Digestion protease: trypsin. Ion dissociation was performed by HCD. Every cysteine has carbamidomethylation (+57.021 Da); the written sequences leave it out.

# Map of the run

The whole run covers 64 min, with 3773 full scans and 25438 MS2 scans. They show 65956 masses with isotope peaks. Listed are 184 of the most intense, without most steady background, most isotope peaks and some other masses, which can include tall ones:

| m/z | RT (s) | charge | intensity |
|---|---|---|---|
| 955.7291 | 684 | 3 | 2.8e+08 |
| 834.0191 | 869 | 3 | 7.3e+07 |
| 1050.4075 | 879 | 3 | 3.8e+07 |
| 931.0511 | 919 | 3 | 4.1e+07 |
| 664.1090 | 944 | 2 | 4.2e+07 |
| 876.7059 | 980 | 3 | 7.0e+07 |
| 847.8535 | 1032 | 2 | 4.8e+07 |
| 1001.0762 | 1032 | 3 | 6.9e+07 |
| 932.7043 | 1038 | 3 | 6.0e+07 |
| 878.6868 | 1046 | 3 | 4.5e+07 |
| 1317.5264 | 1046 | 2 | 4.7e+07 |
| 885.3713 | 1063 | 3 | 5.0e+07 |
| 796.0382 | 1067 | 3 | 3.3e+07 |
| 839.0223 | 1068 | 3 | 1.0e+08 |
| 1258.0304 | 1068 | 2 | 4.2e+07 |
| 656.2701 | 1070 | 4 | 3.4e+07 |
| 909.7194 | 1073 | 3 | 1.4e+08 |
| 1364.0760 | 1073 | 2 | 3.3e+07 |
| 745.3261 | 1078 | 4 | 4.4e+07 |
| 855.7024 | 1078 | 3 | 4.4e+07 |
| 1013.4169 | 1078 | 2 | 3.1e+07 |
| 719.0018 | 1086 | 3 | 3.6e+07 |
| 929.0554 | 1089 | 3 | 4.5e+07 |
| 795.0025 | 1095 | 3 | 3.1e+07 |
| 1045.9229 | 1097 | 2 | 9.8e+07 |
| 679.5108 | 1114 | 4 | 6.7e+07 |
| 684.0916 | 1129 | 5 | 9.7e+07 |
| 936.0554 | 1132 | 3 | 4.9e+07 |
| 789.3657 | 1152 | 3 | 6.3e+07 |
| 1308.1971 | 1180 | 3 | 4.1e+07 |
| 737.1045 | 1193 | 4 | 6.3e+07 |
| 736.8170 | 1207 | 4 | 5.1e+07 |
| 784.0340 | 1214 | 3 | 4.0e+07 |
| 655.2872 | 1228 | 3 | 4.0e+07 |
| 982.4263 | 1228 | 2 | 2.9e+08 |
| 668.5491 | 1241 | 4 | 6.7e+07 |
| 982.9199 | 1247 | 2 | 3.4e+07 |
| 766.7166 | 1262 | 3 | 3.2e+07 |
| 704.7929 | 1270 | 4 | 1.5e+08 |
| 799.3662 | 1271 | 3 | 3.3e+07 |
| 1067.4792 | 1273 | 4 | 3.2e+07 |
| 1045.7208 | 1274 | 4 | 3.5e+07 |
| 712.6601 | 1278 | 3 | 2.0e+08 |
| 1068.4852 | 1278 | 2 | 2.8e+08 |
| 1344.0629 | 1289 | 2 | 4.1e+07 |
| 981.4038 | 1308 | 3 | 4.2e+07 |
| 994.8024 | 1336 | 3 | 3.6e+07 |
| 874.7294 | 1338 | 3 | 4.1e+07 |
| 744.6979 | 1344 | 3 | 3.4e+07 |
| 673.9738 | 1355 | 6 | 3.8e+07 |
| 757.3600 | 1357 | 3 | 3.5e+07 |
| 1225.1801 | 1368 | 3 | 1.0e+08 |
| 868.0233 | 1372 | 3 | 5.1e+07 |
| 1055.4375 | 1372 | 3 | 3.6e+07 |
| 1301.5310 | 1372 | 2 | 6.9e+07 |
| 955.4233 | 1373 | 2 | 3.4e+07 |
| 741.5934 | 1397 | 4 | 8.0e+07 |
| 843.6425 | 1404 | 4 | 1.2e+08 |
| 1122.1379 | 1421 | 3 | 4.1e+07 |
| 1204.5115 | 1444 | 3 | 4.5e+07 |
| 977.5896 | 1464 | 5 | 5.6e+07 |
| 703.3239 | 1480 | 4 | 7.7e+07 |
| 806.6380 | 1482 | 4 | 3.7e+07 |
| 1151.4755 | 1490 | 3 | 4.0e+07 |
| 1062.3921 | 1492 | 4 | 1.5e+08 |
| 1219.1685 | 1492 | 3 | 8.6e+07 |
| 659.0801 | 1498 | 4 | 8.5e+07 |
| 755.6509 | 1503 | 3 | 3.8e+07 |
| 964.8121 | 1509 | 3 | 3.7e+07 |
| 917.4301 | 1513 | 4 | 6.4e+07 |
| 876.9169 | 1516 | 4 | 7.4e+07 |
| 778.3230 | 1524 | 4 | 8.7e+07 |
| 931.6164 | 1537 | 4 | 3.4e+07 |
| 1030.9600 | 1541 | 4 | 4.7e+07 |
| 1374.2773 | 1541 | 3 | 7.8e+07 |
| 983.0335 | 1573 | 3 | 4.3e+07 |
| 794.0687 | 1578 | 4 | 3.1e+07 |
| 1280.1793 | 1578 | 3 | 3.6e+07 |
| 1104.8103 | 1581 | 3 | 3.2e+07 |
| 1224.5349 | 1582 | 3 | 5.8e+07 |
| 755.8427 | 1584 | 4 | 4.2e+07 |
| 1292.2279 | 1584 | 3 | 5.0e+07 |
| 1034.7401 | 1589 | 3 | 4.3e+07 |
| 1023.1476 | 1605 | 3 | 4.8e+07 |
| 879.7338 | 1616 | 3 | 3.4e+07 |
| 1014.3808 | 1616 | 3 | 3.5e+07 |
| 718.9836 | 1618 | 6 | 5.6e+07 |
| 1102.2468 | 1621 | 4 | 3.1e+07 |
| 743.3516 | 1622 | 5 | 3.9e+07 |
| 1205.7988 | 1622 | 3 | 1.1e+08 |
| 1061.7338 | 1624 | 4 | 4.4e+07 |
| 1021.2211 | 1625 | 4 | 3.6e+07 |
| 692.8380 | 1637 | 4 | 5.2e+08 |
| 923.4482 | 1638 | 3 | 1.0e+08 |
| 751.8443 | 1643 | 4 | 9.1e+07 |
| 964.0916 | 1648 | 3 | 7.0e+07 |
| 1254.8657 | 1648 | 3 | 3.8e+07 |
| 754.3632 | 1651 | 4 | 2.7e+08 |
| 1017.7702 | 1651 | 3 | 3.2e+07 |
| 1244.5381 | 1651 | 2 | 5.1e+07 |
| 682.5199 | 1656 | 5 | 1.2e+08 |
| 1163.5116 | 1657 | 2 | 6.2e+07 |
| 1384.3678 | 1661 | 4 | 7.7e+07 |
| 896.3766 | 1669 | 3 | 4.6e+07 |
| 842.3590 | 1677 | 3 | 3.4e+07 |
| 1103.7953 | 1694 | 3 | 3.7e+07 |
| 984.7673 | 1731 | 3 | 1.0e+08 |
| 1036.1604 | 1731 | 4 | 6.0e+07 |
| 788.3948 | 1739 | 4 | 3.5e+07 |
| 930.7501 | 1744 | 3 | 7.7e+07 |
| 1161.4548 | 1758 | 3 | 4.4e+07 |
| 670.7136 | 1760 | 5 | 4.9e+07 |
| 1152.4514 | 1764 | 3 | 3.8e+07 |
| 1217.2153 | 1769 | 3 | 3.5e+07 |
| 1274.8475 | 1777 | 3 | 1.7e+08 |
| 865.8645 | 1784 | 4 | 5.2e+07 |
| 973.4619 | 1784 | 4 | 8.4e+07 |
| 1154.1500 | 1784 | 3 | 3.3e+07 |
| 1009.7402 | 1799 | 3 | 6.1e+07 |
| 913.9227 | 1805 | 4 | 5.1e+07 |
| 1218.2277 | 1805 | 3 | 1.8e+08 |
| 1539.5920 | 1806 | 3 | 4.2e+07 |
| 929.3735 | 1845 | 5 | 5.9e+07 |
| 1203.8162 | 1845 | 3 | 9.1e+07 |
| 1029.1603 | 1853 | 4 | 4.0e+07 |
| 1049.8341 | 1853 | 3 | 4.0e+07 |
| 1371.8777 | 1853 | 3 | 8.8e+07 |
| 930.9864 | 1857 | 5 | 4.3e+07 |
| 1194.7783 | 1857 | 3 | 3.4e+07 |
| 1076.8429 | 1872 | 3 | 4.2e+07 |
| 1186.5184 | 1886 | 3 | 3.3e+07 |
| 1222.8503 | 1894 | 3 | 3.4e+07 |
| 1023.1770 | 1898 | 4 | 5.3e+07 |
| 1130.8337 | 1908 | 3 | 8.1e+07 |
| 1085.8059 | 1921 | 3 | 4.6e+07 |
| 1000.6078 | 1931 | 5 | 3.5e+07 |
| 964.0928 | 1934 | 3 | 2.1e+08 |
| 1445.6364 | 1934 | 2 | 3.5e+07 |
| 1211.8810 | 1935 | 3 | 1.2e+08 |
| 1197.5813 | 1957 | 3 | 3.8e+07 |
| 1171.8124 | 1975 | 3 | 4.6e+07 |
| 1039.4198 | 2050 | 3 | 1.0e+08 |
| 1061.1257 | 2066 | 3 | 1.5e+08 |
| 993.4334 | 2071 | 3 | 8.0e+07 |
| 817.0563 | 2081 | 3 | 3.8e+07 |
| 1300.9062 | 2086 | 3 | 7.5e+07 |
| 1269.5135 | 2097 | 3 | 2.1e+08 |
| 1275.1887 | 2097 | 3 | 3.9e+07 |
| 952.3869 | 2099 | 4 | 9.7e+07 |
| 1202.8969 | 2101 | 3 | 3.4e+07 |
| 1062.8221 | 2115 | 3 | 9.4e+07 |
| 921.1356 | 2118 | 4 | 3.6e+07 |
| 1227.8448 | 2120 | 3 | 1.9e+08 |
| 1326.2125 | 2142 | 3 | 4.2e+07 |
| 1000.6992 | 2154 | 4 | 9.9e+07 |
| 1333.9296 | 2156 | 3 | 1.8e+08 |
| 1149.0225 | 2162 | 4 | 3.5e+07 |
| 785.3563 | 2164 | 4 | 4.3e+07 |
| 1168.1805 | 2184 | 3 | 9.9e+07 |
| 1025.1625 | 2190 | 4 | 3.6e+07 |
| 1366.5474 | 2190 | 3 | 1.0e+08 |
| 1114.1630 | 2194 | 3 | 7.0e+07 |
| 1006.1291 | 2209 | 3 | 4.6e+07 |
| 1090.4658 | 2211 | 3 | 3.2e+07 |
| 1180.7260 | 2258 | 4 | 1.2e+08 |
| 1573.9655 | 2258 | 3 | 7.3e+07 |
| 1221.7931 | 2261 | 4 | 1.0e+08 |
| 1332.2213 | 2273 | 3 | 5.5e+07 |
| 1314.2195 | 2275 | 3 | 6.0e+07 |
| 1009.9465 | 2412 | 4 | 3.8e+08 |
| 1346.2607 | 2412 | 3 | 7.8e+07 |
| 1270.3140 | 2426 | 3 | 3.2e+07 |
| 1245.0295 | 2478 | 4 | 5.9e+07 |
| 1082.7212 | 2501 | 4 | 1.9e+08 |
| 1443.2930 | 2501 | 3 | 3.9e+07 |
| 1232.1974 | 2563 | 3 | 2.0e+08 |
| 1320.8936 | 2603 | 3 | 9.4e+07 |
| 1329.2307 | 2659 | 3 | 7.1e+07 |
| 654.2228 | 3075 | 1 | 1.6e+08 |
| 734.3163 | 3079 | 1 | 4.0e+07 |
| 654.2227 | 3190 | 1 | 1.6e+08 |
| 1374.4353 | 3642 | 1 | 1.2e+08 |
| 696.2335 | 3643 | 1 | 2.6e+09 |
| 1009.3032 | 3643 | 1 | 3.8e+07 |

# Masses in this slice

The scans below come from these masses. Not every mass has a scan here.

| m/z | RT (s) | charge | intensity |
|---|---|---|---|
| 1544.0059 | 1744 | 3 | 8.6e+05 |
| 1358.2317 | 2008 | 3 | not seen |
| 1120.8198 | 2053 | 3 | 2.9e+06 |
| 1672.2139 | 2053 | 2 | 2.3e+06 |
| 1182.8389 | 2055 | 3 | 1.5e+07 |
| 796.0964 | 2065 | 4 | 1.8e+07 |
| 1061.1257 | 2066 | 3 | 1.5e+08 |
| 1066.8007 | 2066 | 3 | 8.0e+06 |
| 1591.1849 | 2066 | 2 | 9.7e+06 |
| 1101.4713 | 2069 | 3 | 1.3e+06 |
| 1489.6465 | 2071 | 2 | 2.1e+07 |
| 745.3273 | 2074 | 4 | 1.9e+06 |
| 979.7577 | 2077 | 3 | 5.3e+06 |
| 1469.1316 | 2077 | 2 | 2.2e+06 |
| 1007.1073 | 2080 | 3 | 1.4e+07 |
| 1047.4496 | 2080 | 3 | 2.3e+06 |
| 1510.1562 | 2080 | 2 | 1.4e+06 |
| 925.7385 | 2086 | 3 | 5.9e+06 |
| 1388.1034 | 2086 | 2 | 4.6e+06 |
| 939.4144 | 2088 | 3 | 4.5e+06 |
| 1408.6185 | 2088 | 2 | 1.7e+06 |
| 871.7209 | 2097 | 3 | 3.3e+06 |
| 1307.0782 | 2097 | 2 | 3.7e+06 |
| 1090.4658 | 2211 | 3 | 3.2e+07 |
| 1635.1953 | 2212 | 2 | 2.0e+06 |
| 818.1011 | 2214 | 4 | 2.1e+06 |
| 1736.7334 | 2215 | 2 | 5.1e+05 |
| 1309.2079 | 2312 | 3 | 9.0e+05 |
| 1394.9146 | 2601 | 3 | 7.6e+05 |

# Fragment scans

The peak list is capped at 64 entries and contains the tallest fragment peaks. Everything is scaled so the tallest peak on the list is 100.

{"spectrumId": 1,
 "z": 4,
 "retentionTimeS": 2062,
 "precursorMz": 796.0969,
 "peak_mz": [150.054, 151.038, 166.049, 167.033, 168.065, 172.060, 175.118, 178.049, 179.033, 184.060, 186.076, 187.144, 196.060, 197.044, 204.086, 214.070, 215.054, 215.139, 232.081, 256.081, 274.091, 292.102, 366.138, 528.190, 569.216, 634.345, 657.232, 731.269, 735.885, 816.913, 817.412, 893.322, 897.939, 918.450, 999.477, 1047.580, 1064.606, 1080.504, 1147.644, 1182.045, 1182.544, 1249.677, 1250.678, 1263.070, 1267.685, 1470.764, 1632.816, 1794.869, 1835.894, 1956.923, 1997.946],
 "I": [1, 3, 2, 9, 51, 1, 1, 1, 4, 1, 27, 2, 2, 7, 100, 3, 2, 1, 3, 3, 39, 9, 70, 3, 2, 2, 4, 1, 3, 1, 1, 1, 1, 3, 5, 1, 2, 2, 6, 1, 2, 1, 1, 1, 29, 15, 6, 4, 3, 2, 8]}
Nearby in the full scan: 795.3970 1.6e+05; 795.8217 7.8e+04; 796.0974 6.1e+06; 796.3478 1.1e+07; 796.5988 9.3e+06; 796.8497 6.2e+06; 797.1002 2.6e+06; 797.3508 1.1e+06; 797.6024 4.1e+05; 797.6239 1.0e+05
Top candidate: TLTLFN(HexNAc5Hex5NeuAc1)VTR 0.90
Assignments:
oxonium HexNAc 204.086
oxonium HexHexNAc 366.138
oxonium HexNAc-2H2O 168.065
oxonium NeuAc-H2O 274.091
Y1+ 1267.685
oxonium HexNAc-H2O 186.076
Y2+ 1470.764
oxonium NeuAc 292.102
Y3+ 1632.816
Y4+ 1794.869
oxonium HexHexNAcNeuAc 657.232
Y2++ 735.885
oxonium Hex2HexNAc 528.190
a2+ 187.144
Y5+ 1956.923
Y0+ 1064.606
Y1++ 634.345
y1+ 175.118
Y3++ 13C 817.412
Y4++ 897.939
b2+ 215.139
Y3++ 816.913

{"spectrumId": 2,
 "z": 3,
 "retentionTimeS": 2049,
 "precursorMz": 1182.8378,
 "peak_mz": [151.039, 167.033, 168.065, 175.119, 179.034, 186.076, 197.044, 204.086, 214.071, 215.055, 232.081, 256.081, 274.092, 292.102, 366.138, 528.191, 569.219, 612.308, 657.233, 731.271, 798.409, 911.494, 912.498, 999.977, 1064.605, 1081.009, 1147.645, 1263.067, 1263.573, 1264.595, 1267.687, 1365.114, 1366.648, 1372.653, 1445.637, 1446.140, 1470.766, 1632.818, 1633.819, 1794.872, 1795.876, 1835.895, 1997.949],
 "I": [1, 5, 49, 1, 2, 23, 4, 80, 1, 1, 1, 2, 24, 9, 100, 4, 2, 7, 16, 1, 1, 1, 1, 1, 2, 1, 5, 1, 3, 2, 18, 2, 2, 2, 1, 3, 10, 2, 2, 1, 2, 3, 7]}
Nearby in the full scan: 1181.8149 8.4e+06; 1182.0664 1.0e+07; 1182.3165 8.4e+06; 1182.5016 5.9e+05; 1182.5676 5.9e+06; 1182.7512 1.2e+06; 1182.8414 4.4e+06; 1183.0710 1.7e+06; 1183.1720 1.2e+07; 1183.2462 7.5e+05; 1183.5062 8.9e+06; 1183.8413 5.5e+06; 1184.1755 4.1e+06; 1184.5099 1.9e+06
Top candidate: unassigned

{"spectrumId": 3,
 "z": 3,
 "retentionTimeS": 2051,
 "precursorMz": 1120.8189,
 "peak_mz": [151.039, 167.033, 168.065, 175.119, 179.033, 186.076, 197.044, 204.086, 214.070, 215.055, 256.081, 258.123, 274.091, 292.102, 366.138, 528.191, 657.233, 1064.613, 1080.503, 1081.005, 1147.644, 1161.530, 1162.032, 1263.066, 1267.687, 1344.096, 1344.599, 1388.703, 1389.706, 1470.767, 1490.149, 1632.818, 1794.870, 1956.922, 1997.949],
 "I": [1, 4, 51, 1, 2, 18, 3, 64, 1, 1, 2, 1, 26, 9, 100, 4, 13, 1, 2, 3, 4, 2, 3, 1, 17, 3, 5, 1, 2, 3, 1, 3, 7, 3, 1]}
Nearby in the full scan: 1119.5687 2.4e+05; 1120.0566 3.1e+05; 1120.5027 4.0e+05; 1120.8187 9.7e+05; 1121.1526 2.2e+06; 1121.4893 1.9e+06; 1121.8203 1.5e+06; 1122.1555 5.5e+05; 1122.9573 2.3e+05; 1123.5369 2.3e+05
Top candidate: no confident match

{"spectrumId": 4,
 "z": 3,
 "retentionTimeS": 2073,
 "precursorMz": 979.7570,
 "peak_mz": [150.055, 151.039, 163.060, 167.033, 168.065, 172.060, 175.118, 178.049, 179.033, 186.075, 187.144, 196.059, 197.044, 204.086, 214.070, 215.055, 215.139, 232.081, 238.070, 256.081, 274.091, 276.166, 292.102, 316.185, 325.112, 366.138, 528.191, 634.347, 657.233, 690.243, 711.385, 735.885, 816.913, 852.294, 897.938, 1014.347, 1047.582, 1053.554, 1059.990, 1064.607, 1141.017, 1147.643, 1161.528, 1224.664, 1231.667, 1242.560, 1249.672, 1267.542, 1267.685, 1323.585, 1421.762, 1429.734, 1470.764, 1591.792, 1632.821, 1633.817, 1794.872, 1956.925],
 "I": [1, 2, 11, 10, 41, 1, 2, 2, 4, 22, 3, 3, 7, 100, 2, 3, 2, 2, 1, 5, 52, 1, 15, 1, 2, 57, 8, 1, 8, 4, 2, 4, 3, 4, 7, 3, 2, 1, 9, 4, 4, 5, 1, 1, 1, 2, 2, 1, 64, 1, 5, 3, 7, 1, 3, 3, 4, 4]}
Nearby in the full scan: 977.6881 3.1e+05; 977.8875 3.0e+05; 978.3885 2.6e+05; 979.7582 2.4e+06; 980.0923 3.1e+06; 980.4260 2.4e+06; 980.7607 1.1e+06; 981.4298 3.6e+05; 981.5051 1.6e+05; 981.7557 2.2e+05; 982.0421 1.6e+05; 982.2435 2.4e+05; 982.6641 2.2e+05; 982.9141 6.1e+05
Top candidate: TLTLFN(HexNAc3Hex6NeuAc1)VTR 0.90
Assignments:
oxonium HexNAc 204.086
Y1+ 1267.685
oxonium HexHexNAc 366.138
oxonium NeuAc-H2O 274.091
oxonium HexNAc-2H2O 168.065
oxonium HexNAc-H2O 186.075
oxonium NeuAc 292.102
oxonium HexHexNAcNeuAc 657.233
oxonium Hex2HexNAc 528.191
Y4++ 897.938
Y2+ 1470.764
Y4+ 1794.872
Y2++ 735.885
Y0+ 1064.607
Y5+ 1956.925
Y3+ 13C 1633.817
a2+ 187.144
Y3++ 816.913
Y3+ 1632.821
y1+ 175.118
b2+ 215.139
Y1++ 634.347
y2+ 276.166
b3+ 316.185

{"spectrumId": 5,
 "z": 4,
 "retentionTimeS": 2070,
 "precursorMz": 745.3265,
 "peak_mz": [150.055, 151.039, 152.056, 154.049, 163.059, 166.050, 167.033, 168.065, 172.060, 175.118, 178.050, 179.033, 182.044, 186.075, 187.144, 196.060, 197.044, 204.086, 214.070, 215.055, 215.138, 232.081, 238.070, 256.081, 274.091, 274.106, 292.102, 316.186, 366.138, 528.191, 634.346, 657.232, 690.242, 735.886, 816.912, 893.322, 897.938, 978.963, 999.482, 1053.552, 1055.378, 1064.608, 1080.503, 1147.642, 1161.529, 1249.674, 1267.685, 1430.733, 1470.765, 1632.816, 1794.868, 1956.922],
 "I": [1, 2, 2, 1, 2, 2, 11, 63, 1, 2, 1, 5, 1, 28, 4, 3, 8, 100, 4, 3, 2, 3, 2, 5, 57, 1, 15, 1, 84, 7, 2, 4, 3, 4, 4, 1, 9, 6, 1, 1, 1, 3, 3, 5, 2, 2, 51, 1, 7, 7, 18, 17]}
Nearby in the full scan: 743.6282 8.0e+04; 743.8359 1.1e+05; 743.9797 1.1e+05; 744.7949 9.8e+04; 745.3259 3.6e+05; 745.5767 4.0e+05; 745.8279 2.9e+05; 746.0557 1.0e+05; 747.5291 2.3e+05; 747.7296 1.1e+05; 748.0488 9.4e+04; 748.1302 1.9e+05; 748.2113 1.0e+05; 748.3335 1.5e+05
Top candidate: TLTLFN(HexNAc4Hex5NeuAc1)VTR 0.90
Assignments:
oxonium HexNAc 204.086
oxonium HexHexNAc 366.138
oxonium HexNAc-2H2O 168.065
oxonium NeuAc-H2O 274.091
Y1+ 1267.685
oxonium HexNAc-H2O 186.075
Y4+ 1794.868
Y5+ 1956.922
oxonium NeuAc 292.102
Y4++ 897.938
Y2+ 1470.765
Y3+ 1632.816
oxonium Hex2HexNAc 528.191
Y5++ 978.963
a2+ 187.144
oxonium HexHexNAcNeuAc 657.232
Y3++ 816.912
Y2++ 735.886
Y0+ 1064.608
Y1++ 634.346
b2+ 215.138
y1+ 175.118
b3+ 316.186

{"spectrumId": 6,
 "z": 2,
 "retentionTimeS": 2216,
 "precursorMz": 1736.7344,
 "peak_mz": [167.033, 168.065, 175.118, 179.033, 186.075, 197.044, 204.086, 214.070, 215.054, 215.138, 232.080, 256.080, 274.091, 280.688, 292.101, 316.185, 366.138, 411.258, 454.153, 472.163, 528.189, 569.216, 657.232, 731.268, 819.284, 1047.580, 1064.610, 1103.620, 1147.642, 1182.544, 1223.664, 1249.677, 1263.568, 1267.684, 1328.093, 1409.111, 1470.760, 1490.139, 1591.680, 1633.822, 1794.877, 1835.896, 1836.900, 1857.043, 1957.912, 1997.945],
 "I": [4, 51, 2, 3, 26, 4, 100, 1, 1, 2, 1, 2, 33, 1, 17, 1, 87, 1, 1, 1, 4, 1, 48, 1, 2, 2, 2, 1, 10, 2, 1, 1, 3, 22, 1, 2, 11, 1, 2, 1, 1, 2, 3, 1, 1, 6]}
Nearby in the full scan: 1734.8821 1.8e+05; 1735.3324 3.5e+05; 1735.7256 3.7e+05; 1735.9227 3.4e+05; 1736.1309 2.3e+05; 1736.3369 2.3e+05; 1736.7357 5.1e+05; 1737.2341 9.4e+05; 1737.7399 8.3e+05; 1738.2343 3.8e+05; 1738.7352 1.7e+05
Top candidate: TLTLFN(HexNAc5Hex5NeuAc2)VTR 0.90
Assignments:
oxonium HexNAc 204.086
oxonium HexHexNAc 366.138
oxonium HexNAc-2H2O 168.065
oxonium HexHexNAcNeuAc 657.232
oxonium NeuAc-H2O 274.091
oxonium HexNAc-H2O 186.075
Y1+ 1267.684
oxonium NeuAc 292.101
Y2+ 1470.760
oxonium Hex2HexNAc 528.189
y1+ 175.118
Y0+ 1064.610
b2+ 215.138
b3+ 316.185
Y4+ 1794.877
b4-H2O+ 411.258

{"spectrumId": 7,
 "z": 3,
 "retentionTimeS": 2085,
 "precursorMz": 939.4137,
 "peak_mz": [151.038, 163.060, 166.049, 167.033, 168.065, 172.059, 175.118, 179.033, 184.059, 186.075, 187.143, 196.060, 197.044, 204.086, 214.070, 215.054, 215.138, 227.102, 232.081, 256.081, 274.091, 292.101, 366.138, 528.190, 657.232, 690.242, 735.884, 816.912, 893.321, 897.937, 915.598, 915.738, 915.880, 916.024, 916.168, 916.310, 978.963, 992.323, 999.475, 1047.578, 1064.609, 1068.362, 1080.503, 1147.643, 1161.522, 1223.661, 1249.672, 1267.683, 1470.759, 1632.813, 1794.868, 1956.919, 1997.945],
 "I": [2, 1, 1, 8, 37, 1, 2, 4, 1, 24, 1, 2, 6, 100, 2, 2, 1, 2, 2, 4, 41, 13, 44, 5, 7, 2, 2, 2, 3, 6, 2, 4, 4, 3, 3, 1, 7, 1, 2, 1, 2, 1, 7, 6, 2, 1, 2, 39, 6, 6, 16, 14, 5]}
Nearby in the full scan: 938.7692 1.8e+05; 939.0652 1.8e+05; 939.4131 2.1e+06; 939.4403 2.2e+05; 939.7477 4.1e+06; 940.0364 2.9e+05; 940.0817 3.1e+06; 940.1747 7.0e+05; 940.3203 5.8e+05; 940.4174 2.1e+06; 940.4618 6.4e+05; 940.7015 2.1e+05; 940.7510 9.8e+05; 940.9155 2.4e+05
Top candidate: TLTLFN(HexNAc4Hex4NeuAc1)VTR 0.90
Assignments:
oxonium HexNAc 204.086
oxonium HexHexNAc 366.138
oxonium NeuAc-H2O 274.091
Y1+ 1267.683
oxonium HexNAc-2H2O 168.065
oxonium HexNAc-H2O 186.075
Y4+ 1794.868
Y5+ 1956.919
oxonium NeuAc 292.101
oxonium HexHexNAcNeuAc 657.232
Y5++ 978.963
Y3+ 1632.813
Y2+ 1470.759
Y4++ 897.937
oxonium Hex2HexNAc 528.190
Y2++ 735.884
Y3++ 816.912
y1+ 175.118
Y0+ 1064.609
b2+ 215.138
a2+ 187.143

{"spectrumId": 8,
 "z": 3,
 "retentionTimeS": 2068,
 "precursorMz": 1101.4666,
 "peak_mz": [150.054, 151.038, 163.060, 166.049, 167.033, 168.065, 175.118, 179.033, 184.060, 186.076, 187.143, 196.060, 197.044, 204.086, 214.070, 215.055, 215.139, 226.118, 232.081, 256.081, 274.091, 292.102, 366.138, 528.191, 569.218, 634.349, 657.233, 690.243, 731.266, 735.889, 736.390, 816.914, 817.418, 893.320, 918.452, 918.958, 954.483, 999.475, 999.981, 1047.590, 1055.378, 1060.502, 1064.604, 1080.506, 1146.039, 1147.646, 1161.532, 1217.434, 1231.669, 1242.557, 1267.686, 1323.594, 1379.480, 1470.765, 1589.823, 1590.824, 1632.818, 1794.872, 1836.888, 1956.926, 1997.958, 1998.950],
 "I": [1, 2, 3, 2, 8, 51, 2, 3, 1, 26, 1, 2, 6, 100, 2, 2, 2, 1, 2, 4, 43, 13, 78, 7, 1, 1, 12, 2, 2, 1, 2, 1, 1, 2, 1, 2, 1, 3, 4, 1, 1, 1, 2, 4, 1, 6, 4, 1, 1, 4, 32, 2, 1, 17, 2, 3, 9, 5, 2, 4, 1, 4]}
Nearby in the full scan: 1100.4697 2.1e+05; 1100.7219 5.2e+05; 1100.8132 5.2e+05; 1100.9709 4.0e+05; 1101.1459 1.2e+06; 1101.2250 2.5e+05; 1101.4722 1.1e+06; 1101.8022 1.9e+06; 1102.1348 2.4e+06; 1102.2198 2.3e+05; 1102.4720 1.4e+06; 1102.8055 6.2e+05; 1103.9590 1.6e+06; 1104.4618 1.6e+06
Top candidate: TLTLFN(HexNAc4Hex7NeuAc1)VTR 0.90
Assignments:
oxonium HexNAc 204.086
oxonium HexHexNAc 366.138
oxonium HexNAc-2H2O 168.065
oxonium NeuAc-H2O 274.091
Y1+ 1267.686
oxonium HexNAc-H2O 186.076
Y2+ 1470.765
oxonium NeuAc 292.102
oxonium HexHexNAcNeuAc 657.233
Y3+ 1632.818
oxonium Hex2HexNAc 528.191
Y4+ 1794.872
Y5+ 1956.926
Y0+ 1064.604
y1+ 175.118
b2+ 215.139
Y2++ 13C 736.390
a2+ 187.143
Y3++ 13C 817.418
Y2++ 735.889
Y1++ 634.349
Y3++ 816.914

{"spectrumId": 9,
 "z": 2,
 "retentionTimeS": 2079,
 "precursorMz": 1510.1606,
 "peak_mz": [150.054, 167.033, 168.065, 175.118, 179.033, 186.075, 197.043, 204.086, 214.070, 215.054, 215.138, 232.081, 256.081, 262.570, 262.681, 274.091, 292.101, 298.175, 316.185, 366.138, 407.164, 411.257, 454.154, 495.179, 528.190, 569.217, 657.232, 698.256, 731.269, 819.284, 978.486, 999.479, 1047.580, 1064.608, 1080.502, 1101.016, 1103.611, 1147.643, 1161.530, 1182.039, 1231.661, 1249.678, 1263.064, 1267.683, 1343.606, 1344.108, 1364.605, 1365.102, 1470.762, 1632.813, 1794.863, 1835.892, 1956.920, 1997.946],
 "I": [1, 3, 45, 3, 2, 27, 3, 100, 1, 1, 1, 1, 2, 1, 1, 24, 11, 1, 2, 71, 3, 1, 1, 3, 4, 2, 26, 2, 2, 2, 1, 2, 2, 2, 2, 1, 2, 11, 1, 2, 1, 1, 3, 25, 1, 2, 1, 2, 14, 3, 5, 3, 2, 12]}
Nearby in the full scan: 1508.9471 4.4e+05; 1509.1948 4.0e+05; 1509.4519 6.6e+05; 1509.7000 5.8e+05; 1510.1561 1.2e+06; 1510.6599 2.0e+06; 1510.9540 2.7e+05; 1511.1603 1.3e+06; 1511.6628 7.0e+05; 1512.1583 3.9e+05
Top candidate: TLTLFN(HexNAc5Hex4NeuAc1)VTR 0.90
Assignments:
oxonium HexNAc 204.086
oxonium HexHexNAc 366.138
oxonium HexNAc-2H2O 168.065
oxonium HexNAc-H2O 186.075
oxonium HexHexNAcNeuAc 657.232
Y1+ 1267.683
oxonium NeuAc-H2O 274.091
Y2+ 1470.762
oxonium NeuAc 292.101
Y4+ 1794.863
oxonium Hex2HexNAc 528.190
Y3+ 1632.813
y1+ 175.118
Y0+ 1064.608
Y5+ 1956.920
b3+ 316.185
b2+ 215.138
b3-H2O+ 298.175
b4-H2O+ 411.257

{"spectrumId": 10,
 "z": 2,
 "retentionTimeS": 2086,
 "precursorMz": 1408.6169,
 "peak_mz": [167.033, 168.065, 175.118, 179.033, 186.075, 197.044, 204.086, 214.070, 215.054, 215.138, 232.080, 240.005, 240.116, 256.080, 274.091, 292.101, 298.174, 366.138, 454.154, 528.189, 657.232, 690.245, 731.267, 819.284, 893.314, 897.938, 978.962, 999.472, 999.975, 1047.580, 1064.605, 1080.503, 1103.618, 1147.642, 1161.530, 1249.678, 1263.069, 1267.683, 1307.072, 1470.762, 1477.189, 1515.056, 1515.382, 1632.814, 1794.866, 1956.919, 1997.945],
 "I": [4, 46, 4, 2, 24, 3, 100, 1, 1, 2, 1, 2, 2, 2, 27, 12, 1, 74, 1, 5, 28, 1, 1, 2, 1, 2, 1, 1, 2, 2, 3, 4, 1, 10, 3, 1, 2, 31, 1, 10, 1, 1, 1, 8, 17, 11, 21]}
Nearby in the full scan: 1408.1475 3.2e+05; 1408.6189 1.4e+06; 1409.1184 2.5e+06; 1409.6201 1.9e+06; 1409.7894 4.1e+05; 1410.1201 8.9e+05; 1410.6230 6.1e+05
Top candidate: TLTLFN(HexNAc4Hex4NeuAc1)VTR 0.90
Assignments:
oxonium HexNAc 204.086
oxonium HexHexNAc 366.138
oxonium HexNAc-2H2O 168.065
Y1+ 1267.683
oxonium HexHexNAcNeuAc 657.232
oxonium NeuAc-H2O 274.091
oxonium HexNAc-H2O 186.075
Y4+ 1794.866
oxonium NeuAc 292.101
Y5+ 1956.919
Y2+ 1470.762
Y3+ 1632.814
oxonium Hex2HexNAc 528.189
y1+ 175.118
Y0+ 1064.605
b2+ 215.138
Y4++ 897.938
b3-H2O+ 298.174
Y5++ 978.962

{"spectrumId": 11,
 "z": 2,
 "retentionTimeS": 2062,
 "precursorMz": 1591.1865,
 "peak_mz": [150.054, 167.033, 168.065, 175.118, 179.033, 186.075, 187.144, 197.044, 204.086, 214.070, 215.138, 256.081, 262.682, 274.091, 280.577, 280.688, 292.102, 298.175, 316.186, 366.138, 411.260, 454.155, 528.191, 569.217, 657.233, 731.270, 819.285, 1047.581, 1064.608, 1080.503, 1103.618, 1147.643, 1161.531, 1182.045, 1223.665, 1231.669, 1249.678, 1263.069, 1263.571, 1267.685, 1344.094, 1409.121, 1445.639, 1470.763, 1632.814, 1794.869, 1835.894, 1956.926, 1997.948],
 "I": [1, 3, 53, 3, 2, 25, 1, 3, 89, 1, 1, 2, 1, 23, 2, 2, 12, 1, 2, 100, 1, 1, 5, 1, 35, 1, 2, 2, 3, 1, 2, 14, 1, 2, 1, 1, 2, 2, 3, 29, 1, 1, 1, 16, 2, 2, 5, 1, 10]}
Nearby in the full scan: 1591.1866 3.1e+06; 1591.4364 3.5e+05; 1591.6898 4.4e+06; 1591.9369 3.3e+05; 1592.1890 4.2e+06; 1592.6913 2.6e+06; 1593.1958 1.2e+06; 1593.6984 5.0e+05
Top candidate: TLTLFN(HexNAc5Hex5NeuAc1)VTR 0.90
Assignments:
oxonium HexHexNAc 366.138
oxonium HexNAc 204.086
oxonium HexNAc-2H2O 168.065
oxonium HexHexNAcNeuAc 657.233
Y1+ 1267.685
oxonium HexNAc-H2O 186.075
oxonium NeuAc-H2O 274.091
Y2+ 1470.763
oxonium NeuAc 292.102
oxonium Hex2HexNAc 528.191
y1+ 175.118
Y0+ 1064.608
Y4+ 1794.869
Y3+ 1632.814
b3+ 316.186
b2+ 215.138
b3-H2O+ 298.175
a2+ 187.144
b4-H2O+ 411.260
Y5+ 1956.926

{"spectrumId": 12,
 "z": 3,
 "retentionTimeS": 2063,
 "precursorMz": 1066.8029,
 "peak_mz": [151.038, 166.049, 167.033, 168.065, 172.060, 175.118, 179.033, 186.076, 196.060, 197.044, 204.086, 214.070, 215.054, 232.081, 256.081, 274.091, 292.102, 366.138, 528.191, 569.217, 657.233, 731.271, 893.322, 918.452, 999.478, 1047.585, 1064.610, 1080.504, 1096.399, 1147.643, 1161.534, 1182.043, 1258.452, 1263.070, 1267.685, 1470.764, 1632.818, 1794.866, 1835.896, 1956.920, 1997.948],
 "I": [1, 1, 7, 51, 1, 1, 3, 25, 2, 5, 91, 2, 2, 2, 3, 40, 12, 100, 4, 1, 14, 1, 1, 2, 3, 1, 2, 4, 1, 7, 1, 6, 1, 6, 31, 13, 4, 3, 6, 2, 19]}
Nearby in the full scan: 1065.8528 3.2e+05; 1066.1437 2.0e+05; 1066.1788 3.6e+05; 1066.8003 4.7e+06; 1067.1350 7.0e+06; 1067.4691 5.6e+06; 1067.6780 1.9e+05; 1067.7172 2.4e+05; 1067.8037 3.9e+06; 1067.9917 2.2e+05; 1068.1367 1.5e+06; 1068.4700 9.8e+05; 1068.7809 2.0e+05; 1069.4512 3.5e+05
Top candidate: unknown

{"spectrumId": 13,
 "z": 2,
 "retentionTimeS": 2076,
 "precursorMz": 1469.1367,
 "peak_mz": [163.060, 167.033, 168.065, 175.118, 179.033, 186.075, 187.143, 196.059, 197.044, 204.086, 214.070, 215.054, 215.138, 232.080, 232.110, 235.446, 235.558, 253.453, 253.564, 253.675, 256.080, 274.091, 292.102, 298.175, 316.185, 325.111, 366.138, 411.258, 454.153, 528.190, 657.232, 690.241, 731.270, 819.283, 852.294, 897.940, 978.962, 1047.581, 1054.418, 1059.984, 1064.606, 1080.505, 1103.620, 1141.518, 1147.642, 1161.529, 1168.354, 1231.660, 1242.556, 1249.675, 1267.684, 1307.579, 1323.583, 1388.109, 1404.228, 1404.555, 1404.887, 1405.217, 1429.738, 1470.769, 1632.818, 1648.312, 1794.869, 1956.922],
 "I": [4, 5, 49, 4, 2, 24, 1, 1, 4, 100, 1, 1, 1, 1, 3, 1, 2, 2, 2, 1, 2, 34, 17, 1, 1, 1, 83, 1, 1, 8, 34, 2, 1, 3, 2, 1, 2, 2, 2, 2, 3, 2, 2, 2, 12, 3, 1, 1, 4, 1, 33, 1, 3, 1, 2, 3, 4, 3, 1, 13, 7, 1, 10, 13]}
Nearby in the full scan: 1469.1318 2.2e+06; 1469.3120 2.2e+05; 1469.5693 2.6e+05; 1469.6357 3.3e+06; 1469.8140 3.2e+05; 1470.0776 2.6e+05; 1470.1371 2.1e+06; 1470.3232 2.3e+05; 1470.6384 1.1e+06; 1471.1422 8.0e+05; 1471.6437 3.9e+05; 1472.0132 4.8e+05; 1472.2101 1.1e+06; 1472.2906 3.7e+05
Top candidate: TLTLFN(HexNAc3Hex6NeuAc1)VTR 0.90
Assignments:
oxonium HexNAc 204.086
oxonium HexHexNAc 366.138
oxonium HexNAc-2H2O 168.065
oxonium HexHexNAcNeuAc 657.232
oxonium NeuAc-H2O 274.091
Y1+ 1267.684
oxonium HexNAc-H2O 186.075
oxonium NeuAc 292.102
Y5+ 1956.922
Y2+ 1470.769
Y4+ 1794.869
oxonium Hex2HexNAc 528.190
Y3+ 1632.818
y1+ 175.118
Y0+ 1064.606
Y5++ 978.962
b3+ 316.185
b3-H2O+ 298.175
b4-H2O+ 411.258
b2+ 215.138
Y4++ 897.940
a2+ 187.143

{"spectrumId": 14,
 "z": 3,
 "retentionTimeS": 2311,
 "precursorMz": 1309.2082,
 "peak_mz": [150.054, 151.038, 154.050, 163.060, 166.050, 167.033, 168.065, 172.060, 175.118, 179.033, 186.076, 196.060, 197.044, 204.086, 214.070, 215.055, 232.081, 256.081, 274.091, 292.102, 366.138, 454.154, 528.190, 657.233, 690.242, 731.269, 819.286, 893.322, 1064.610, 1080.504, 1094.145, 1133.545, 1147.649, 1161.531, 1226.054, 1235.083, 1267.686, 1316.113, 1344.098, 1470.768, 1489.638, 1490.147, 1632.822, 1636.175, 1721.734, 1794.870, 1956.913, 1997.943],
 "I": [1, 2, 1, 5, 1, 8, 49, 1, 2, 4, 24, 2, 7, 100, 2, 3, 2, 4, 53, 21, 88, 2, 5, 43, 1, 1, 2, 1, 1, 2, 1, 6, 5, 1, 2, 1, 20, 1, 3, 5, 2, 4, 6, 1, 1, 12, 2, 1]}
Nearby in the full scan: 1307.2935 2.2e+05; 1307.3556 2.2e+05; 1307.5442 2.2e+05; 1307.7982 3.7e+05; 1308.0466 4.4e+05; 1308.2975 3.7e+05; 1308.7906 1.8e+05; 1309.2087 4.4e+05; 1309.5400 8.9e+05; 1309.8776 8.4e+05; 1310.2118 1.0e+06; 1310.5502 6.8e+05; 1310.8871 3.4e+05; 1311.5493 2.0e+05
Top candidate: unidentified

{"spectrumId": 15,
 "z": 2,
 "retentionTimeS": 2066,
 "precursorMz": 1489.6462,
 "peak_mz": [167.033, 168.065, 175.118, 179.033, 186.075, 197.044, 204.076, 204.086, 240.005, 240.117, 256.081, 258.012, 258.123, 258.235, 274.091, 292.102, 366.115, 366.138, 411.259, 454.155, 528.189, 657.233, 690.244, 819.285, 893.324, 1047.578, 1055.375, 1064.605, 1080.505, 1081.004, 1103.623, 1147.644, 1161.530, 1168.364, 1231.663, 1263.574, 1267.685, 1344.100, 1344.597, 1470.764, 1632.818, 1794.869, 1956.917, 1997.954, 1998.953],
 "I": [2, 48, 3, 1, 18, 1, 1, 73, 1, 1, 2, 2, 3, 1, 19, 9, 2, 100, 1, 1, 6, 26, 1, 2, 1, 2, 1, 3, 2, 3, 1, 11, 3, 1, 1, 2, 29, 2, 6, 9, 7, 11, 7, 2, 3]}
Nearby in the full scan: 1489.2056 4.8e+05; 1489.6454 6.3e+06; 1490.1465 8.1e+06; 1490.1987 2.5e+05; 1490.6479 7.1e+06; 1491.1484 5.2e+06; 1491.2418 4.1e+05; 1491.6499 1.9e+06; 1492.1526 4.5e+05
Top candidate: no confident match

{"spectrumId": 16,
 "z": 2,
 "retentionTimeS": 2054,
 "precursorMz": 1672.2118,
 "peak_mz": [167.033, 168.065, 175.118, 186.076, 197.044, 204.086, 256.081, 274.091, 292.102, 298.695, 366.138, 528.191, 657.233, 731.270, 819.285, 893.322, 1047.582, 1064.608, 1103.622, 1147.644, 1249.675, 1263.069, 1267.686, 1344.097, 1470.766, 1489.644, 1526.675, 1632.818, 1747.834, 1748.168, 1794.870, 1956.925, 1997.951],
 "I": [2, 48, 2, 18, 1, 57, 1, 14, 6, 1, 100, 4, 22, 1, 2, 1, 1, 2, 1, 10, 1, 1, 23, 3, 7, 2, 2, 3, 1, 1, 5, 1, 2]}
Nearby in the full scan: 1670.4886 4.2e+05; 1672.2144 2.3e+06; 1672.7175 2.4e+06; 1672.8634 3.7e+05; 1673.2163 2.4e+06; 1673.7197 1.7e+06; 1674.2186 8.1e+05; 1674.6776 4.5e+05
Top candidate: unassigned

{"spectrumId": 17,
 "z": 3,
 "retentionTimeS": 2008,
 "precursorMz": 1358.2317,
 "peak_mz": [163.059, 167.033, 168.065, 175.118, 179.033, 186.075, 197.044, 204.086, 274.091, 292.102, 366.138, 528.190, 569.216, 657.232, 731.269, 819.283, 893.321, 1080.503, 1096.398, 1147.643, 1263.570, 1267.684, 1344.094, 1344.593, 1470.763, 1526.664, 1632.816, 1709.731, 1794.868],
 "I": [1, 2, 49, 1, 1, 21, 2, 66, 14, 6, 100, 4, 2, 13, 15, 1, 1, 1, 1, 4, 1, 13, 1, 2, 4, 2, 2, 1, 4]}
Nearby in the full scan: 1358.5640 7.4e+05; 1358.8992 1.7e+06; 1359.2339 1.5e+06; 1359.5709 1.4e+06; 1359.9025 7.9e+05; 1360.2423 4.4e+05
Top candidate: no confident match

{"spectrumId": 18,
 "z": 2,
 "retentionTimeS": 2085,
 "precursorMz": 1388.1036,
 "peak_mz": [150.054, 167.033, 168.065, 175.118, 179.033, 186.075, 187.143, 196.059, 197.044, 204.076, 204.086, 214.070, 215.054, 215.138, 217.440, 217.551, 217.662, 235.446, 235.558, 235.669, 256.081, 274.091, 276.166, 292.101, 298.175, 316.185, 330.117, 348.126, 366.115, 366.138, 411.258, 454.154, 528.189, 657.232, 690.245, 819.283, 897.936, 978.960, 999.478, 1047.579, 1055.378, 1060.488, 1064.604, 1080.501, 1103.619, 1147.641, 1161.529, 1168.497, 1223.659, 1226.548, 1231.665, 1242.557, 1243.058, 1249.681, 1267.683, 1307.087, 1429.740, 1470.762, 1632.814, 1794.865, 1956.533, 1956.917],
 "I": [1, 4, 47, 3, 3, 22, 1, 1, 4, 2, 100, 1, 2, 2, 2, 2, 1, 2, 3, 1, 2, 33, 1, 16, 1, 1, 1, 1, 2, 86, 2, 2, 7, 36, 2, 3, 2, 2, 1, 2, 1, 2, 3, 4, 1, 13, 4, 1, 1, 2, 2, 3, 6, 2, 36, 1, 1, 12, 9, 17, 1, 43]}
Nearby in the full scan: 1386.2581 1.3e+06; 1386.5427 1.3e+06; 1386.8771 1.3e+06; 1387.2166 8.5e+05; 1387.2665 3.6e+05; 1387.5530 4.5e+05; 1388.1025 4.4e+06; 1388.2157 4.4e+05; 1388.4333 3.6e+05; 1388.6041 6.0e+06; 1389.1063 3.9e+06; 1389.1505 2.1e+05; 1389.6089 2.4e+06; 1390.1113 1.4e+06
Top candidate: TLTLFN(HexNAc3Hex5NeuAc1)VTR 0.90
Assignments:
oxonium HexNAc 204.086
oxonium HexHexNAc 366.138
oxonium HexNAc-2H2O 168.065
Y5+ 1956.917
Y1+ 1267.683
oxonium HexHexNAcNeuAc 657.232
oxonium NeuAc-H2O 274.091
oxonium HexNAc-H2O 186.075
Y4+ 1794.865
oxonium NeuAc 292.101
Y2+ 1470.762
Y3+ 1632.814
oxonium Hex2HexNAc 528.189
Y0+ 1064.604
y1+ 175.118
Y4++ 897.936
Y5++ 978.960
b2+ 215.138
b4-H2O+ 411.258
a2+ 187.143
b3+ 316.185
b3-H2O+ 298.175
y2+ 276.166

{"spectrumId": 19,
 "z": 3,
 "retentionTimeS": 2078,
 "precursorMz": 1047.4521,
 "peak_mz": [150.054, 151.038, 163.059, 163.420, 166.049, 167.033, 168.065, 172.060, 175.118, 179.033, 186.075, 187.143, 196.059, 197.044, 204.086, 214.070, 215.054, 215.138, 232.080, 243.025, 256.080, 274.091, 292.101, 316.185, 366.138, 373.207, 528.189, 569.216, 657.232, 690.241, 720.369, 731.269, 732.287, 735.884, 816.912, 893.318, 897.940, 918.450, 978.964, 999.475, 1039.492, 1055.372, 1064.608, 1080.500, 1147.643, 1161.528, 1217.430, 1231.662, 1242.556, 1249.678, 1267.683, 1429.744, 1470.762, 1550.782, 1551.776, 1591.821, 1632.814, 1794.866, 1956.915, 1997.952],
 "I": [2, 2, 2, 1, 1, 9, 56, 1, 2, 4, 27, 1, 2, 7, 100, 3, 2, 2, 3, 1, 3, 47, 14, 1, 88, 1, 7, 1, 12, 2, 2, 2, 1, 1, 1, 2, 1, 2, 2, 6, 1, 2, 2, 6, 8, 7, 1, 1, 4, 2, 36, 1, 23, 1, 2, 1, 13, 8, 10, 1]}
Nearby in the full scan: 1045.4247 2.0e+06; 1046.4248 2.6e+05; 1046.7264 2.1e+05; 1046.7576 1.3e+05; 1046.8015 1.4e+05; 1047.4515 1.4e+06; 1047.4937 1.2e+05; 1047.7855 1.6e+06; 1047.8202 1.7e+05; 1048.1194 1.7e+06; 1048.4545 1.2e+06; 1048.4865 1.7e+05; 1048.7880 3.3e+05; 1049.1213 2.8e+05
Top candidate: TLTLFN(HexNAc4Hex6NeuAc1)VTR 0.90
Assignments:
oxonium HexNAc 204.086
oxonium HexHexNAc 366.138
oxonium HexNAc-2H2O 168.065
oxonium NeuAc-H2O 274.091
Y1+ 1267.683
oxonium HexNAc-H2O 186.075
Y2+ 1470.762
oxonium NeuAc 292.101
Y3+ 1632.814
oxonium HexHexNAcNeuAc 657.232
Y5+ 1956.915
Y4+ 1794.866
oxonium Hex2HexNAc 528.189
y1+ 175.118
Y0+ 1064.608
b2+ 215.138
Y5++ 978.964
a2+ 187.143
Y2++ 735.884
Y4++ 897.940
Y3++ 816.912
b3+ 316.185

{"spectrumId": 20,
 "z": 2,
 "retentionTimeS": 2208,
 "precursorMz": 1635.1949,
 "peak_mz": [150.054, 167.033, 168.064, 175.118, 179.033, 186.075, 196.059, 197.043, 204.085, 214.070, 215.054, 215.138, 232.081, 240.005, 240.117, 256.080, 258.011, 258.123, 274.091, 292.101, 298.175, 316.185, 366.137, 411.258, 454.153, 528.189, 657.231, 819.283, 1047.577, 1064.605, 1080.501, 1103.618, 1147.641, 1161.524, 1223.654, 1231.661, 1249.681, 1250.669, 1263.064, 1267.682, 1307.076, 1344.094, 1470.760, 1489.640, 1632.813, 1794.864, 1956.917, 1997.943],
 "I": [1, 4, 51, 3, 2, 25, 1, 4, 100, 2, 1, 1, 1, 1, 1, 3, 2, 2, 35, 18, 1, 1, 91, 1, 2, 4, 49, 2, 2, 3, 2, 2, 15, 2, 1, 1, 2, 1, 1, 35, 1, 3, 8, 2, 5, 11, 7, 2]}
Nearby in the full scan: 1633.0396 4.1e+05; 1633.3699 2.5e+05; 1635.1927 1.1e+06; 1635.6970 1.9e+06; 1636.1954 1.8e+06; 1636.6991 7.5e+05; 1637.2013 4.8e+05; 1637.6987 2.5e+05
Top candidate: TLTLFN(HexNAc4Hex5NeuAc2)VTR 0.90
Assignments:
oxonium HexNAc 204.085
oxonium HexHexNAc 366.137
oxonium HexNAc-2H2O 168.064
oxonium HexHexNAcNeuAc 657.231
oxonium NeuAc-H2O 274.091
Y1+ 1267.682
oxonium HexNAc-H2O 186.075
oxonium NeuAc 292.101
Y4+ 1794.864
Y2+ 1470.760
Y5+ 1956.917
Y3+ 1632.813
oxonium Hex2HexNAc 528.189
y1+ 175.118
Y0+ 1064.605
b3+ 316.185
b2+ 215.138
b4-H2O+ 411.258
b3-H2O+ 298.175

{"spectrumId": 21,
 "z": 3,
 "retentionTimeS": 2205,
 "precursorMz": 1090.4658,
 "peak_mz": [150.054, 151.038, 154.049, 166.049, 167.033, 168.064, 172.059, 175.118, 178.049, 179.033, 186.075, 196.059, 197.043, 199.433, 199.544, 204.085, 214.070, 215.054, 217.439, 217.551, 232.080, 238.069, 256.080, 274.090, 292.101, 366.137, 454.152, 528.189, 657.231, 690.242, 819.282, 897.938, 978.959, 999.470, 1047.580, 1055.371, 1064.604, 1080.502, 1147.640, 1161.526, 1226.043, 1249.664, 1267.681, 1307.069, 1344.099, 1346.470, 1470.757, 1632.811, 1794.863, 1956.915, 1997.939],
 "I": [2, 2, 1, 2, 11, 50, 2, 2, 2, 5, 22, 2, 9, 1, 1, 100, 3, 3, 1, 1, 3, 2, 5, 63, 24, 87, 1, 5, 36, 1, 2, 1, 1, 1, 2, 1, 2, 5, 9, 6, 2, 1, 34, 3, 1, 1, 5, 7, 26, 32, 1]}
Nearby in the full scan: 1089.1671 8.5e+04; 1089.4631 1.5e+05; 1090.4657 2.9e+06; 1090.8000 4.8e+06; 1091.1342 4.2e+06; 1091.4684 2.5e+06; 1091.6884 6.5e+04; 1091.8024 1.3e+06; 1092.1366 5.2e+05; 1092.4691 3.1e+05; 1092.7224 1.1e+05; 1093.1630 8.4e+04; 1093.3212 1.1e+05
Top candidate: no confident match

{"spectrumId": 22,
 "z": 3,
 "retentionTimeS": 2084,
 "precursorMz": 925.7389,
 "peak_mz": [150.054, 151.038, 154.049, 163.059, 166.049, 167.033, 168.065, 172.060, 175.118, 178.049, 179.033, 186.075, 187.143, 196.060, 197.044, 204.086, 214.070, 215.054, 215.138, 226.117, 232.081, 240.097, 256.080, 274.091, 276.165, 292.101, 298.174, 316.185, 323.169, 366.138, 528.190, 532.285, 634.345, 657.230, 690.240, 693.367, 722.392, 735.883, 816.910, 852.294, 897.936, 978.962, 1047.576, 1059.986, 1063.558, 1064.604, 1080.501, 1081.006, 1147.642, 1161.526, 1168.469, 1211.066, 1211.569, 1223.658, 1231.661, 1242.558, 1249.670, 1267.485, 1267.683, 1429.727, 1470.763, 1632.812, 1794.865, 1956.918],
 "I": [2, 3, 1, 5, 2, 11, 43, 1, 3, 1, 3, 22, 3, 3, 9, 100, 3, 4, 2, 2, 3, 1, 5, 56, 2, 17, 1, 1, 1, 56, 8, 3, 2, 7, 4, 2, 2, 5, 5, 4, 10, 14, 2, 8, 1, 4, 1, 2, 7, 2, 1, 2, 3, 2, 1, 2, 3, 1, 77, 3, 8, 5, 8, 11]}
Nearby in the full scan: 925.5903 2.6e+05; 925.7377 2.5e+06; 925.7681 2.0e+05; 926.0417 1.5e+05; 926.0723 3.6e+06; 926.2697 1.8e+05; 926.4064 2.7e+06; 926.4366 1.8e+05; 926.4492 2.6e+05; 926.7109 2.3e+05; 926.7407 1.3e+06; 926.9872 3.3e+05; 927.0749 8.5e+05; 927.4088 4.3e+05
Top candidate: TLTLFN(HexNAc3Hex5NeuAc1)VTR 0.90
Assignments:
oxonium HexNAc 204.086
Y1+ 1267.683
oxonium NeuAc-H2O 274.091
oxonium HexHexNAc 366.138
oxonium HexNAc-2H2O 168.065
oxonium HexNAc-H2O 186.075
oxonium NeuAc 292.101
Y5++ 978.962
Y5+ 1956.918
Y4++ 897.936
Y2+ 1470.763
oxonium Hex2HexNAc 528.190
Y4+ 1794.865
oxonium HexHexNAcNeuAc 657.230
Y2++ 735.883
Y3+ 1632.812
Y3++ 816.910
Y0+ 1064.604
a2+ 187.143
y1+ 175.118
b2+ 215.138
Y1++ 634.345
y2+ 276.165
b3+ 316.185
b3-H2O+ 298.174

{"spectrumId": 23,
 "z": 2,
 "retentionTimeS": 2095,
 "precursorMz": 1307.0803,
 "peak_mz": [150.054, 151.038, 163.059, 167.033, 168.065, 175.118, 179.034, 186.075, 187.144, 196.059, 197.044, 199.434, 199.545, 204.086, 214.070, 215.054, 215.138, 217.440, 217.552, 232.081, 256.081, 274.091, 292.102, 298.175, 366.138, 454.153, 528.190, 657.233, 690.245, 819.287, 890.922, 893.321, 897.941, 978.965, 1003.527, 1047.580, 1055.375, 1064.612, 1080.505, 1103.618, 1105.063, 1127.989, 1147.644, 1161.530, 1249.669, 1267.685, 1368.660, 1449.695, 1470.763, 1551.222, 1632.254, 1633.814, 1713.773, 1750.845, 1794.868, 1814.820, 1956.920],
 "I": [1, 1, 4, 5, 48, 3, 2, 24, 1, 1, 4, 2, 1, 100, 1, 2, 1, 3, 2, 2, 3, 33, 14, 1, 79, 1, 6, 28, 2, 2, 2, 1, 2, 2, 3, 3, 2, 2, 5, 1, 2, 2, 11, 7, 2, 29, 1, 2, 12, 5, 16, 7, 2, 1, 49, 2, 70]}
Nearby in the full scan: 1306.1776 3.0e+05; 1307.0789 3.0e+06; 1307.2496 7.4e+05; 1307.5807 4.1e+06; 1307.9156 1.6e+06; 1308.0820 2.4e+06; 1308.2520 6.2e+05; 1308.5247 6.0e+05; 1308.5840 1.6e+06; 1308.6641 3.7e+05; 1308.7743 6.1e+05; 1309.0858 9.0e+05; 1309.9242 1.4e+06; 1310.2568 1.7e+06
Top candidate: TLTLFN(HexNAc3Hex4NeuAc1)VTR 0.90
Assignments:
oxonium HexNAc 204.086
oxonium HexHexNAc 366.138
Y5+ 1956.920
Y4+ 1794.868
oxonium HexNAc-2H2O 168.065
oxonium NeuAc-H2O 274.091
Y1+ 1267.685
oxonium HexHexNAcNeuAc 657.233
oxonium HexNAc-H2O 186.075
oxonium NeuAc 292.102
Y2+ 1470.763
oxonium Hex2HexNAc 528.190
y1+ 175.118
Y4++ 897.941
Y0+ 1064.612
Y5++ 978.965
b2+ 215.138
a2+ 187.144
b3-H2O+ 298.175

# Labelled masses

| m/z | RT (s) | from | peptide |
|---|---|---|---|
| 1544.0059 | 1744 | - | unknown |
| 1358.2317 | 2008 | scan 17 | unknown |
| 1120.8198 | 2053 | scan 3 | unknown |
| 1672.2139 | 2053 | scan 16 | unknown |
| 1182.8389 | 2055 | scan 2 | unknown |
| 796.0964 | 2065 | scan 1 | TLTLFN(HexNAc5Hex5NeuAc1)VTR |
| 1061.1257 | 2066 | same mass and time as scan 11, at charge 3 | TLTLFN(HexNAc5Hex5NeuAc1)VTR |
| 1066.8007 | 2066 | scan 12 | unknown |
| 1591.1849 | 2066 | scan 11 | TLTLFN(HexNAc5Hex5NeuAc1)VTR |
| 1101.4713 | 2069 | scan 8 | TLTLFN(HexNAc4Hex7NeuAc1)VTR |
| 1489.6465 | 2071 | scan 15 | unknown |
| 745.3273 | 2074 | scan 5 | TLTLFN(HexNAc4Hex5NeuAc1)VTR |
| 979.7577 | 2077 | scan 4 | TLTLFN(HexNAc3Hex6NeuAc1)VTR |
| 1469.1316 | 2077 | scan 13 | TLTLFN(HexNAc3Hex6NeuAc1)VTR |
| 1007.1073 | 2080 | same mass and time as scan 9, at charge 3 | TLTLFN(HexNAc5Hex4NeuAc1)VTR |
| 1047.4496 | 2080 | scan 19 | TLTLFN(HexNAc4Hex6NeuAc1)VTR |
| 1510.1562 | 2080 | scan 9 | TLTLFN(HexNAc5Hex4NeuAc1)VTR |
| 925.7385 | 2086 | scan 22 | TLTLFN(HexNAc3Hex5NeuAc1)VTR |
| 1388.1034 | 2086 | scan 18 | TLTLFN(HexNAc3Hex5NeuAc1)VTR |
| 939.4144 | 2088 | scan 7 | TLTLFN(HexNAc4Hex4NeuAc1)VTR |
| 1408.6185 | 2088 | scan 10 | TLTLFN(HexNAc4Hex4NeuAc1)VTR |
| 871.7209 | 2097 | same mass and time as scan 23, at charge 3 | TLTLFN(HexNAc3Hex4NeuAc1)VTR |
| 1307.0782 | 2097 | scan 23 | TLTLFN(HexNAc3Hex4NeuAc1)VTR |
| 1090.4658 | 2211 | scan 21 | unknown |
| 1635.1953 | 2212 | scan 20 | TLTLFN(HexNAc4Hex5NeuAc2)VTR |
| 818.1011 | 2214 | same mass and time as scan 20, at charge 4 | TLTLFN(HexNAc4Hex5NeuAc2)VTR |
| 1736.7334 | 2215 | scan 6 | TLTLFN(HexNAc5Hex5NeuAc2)VTR |
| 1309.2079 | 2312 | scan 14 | unknown |
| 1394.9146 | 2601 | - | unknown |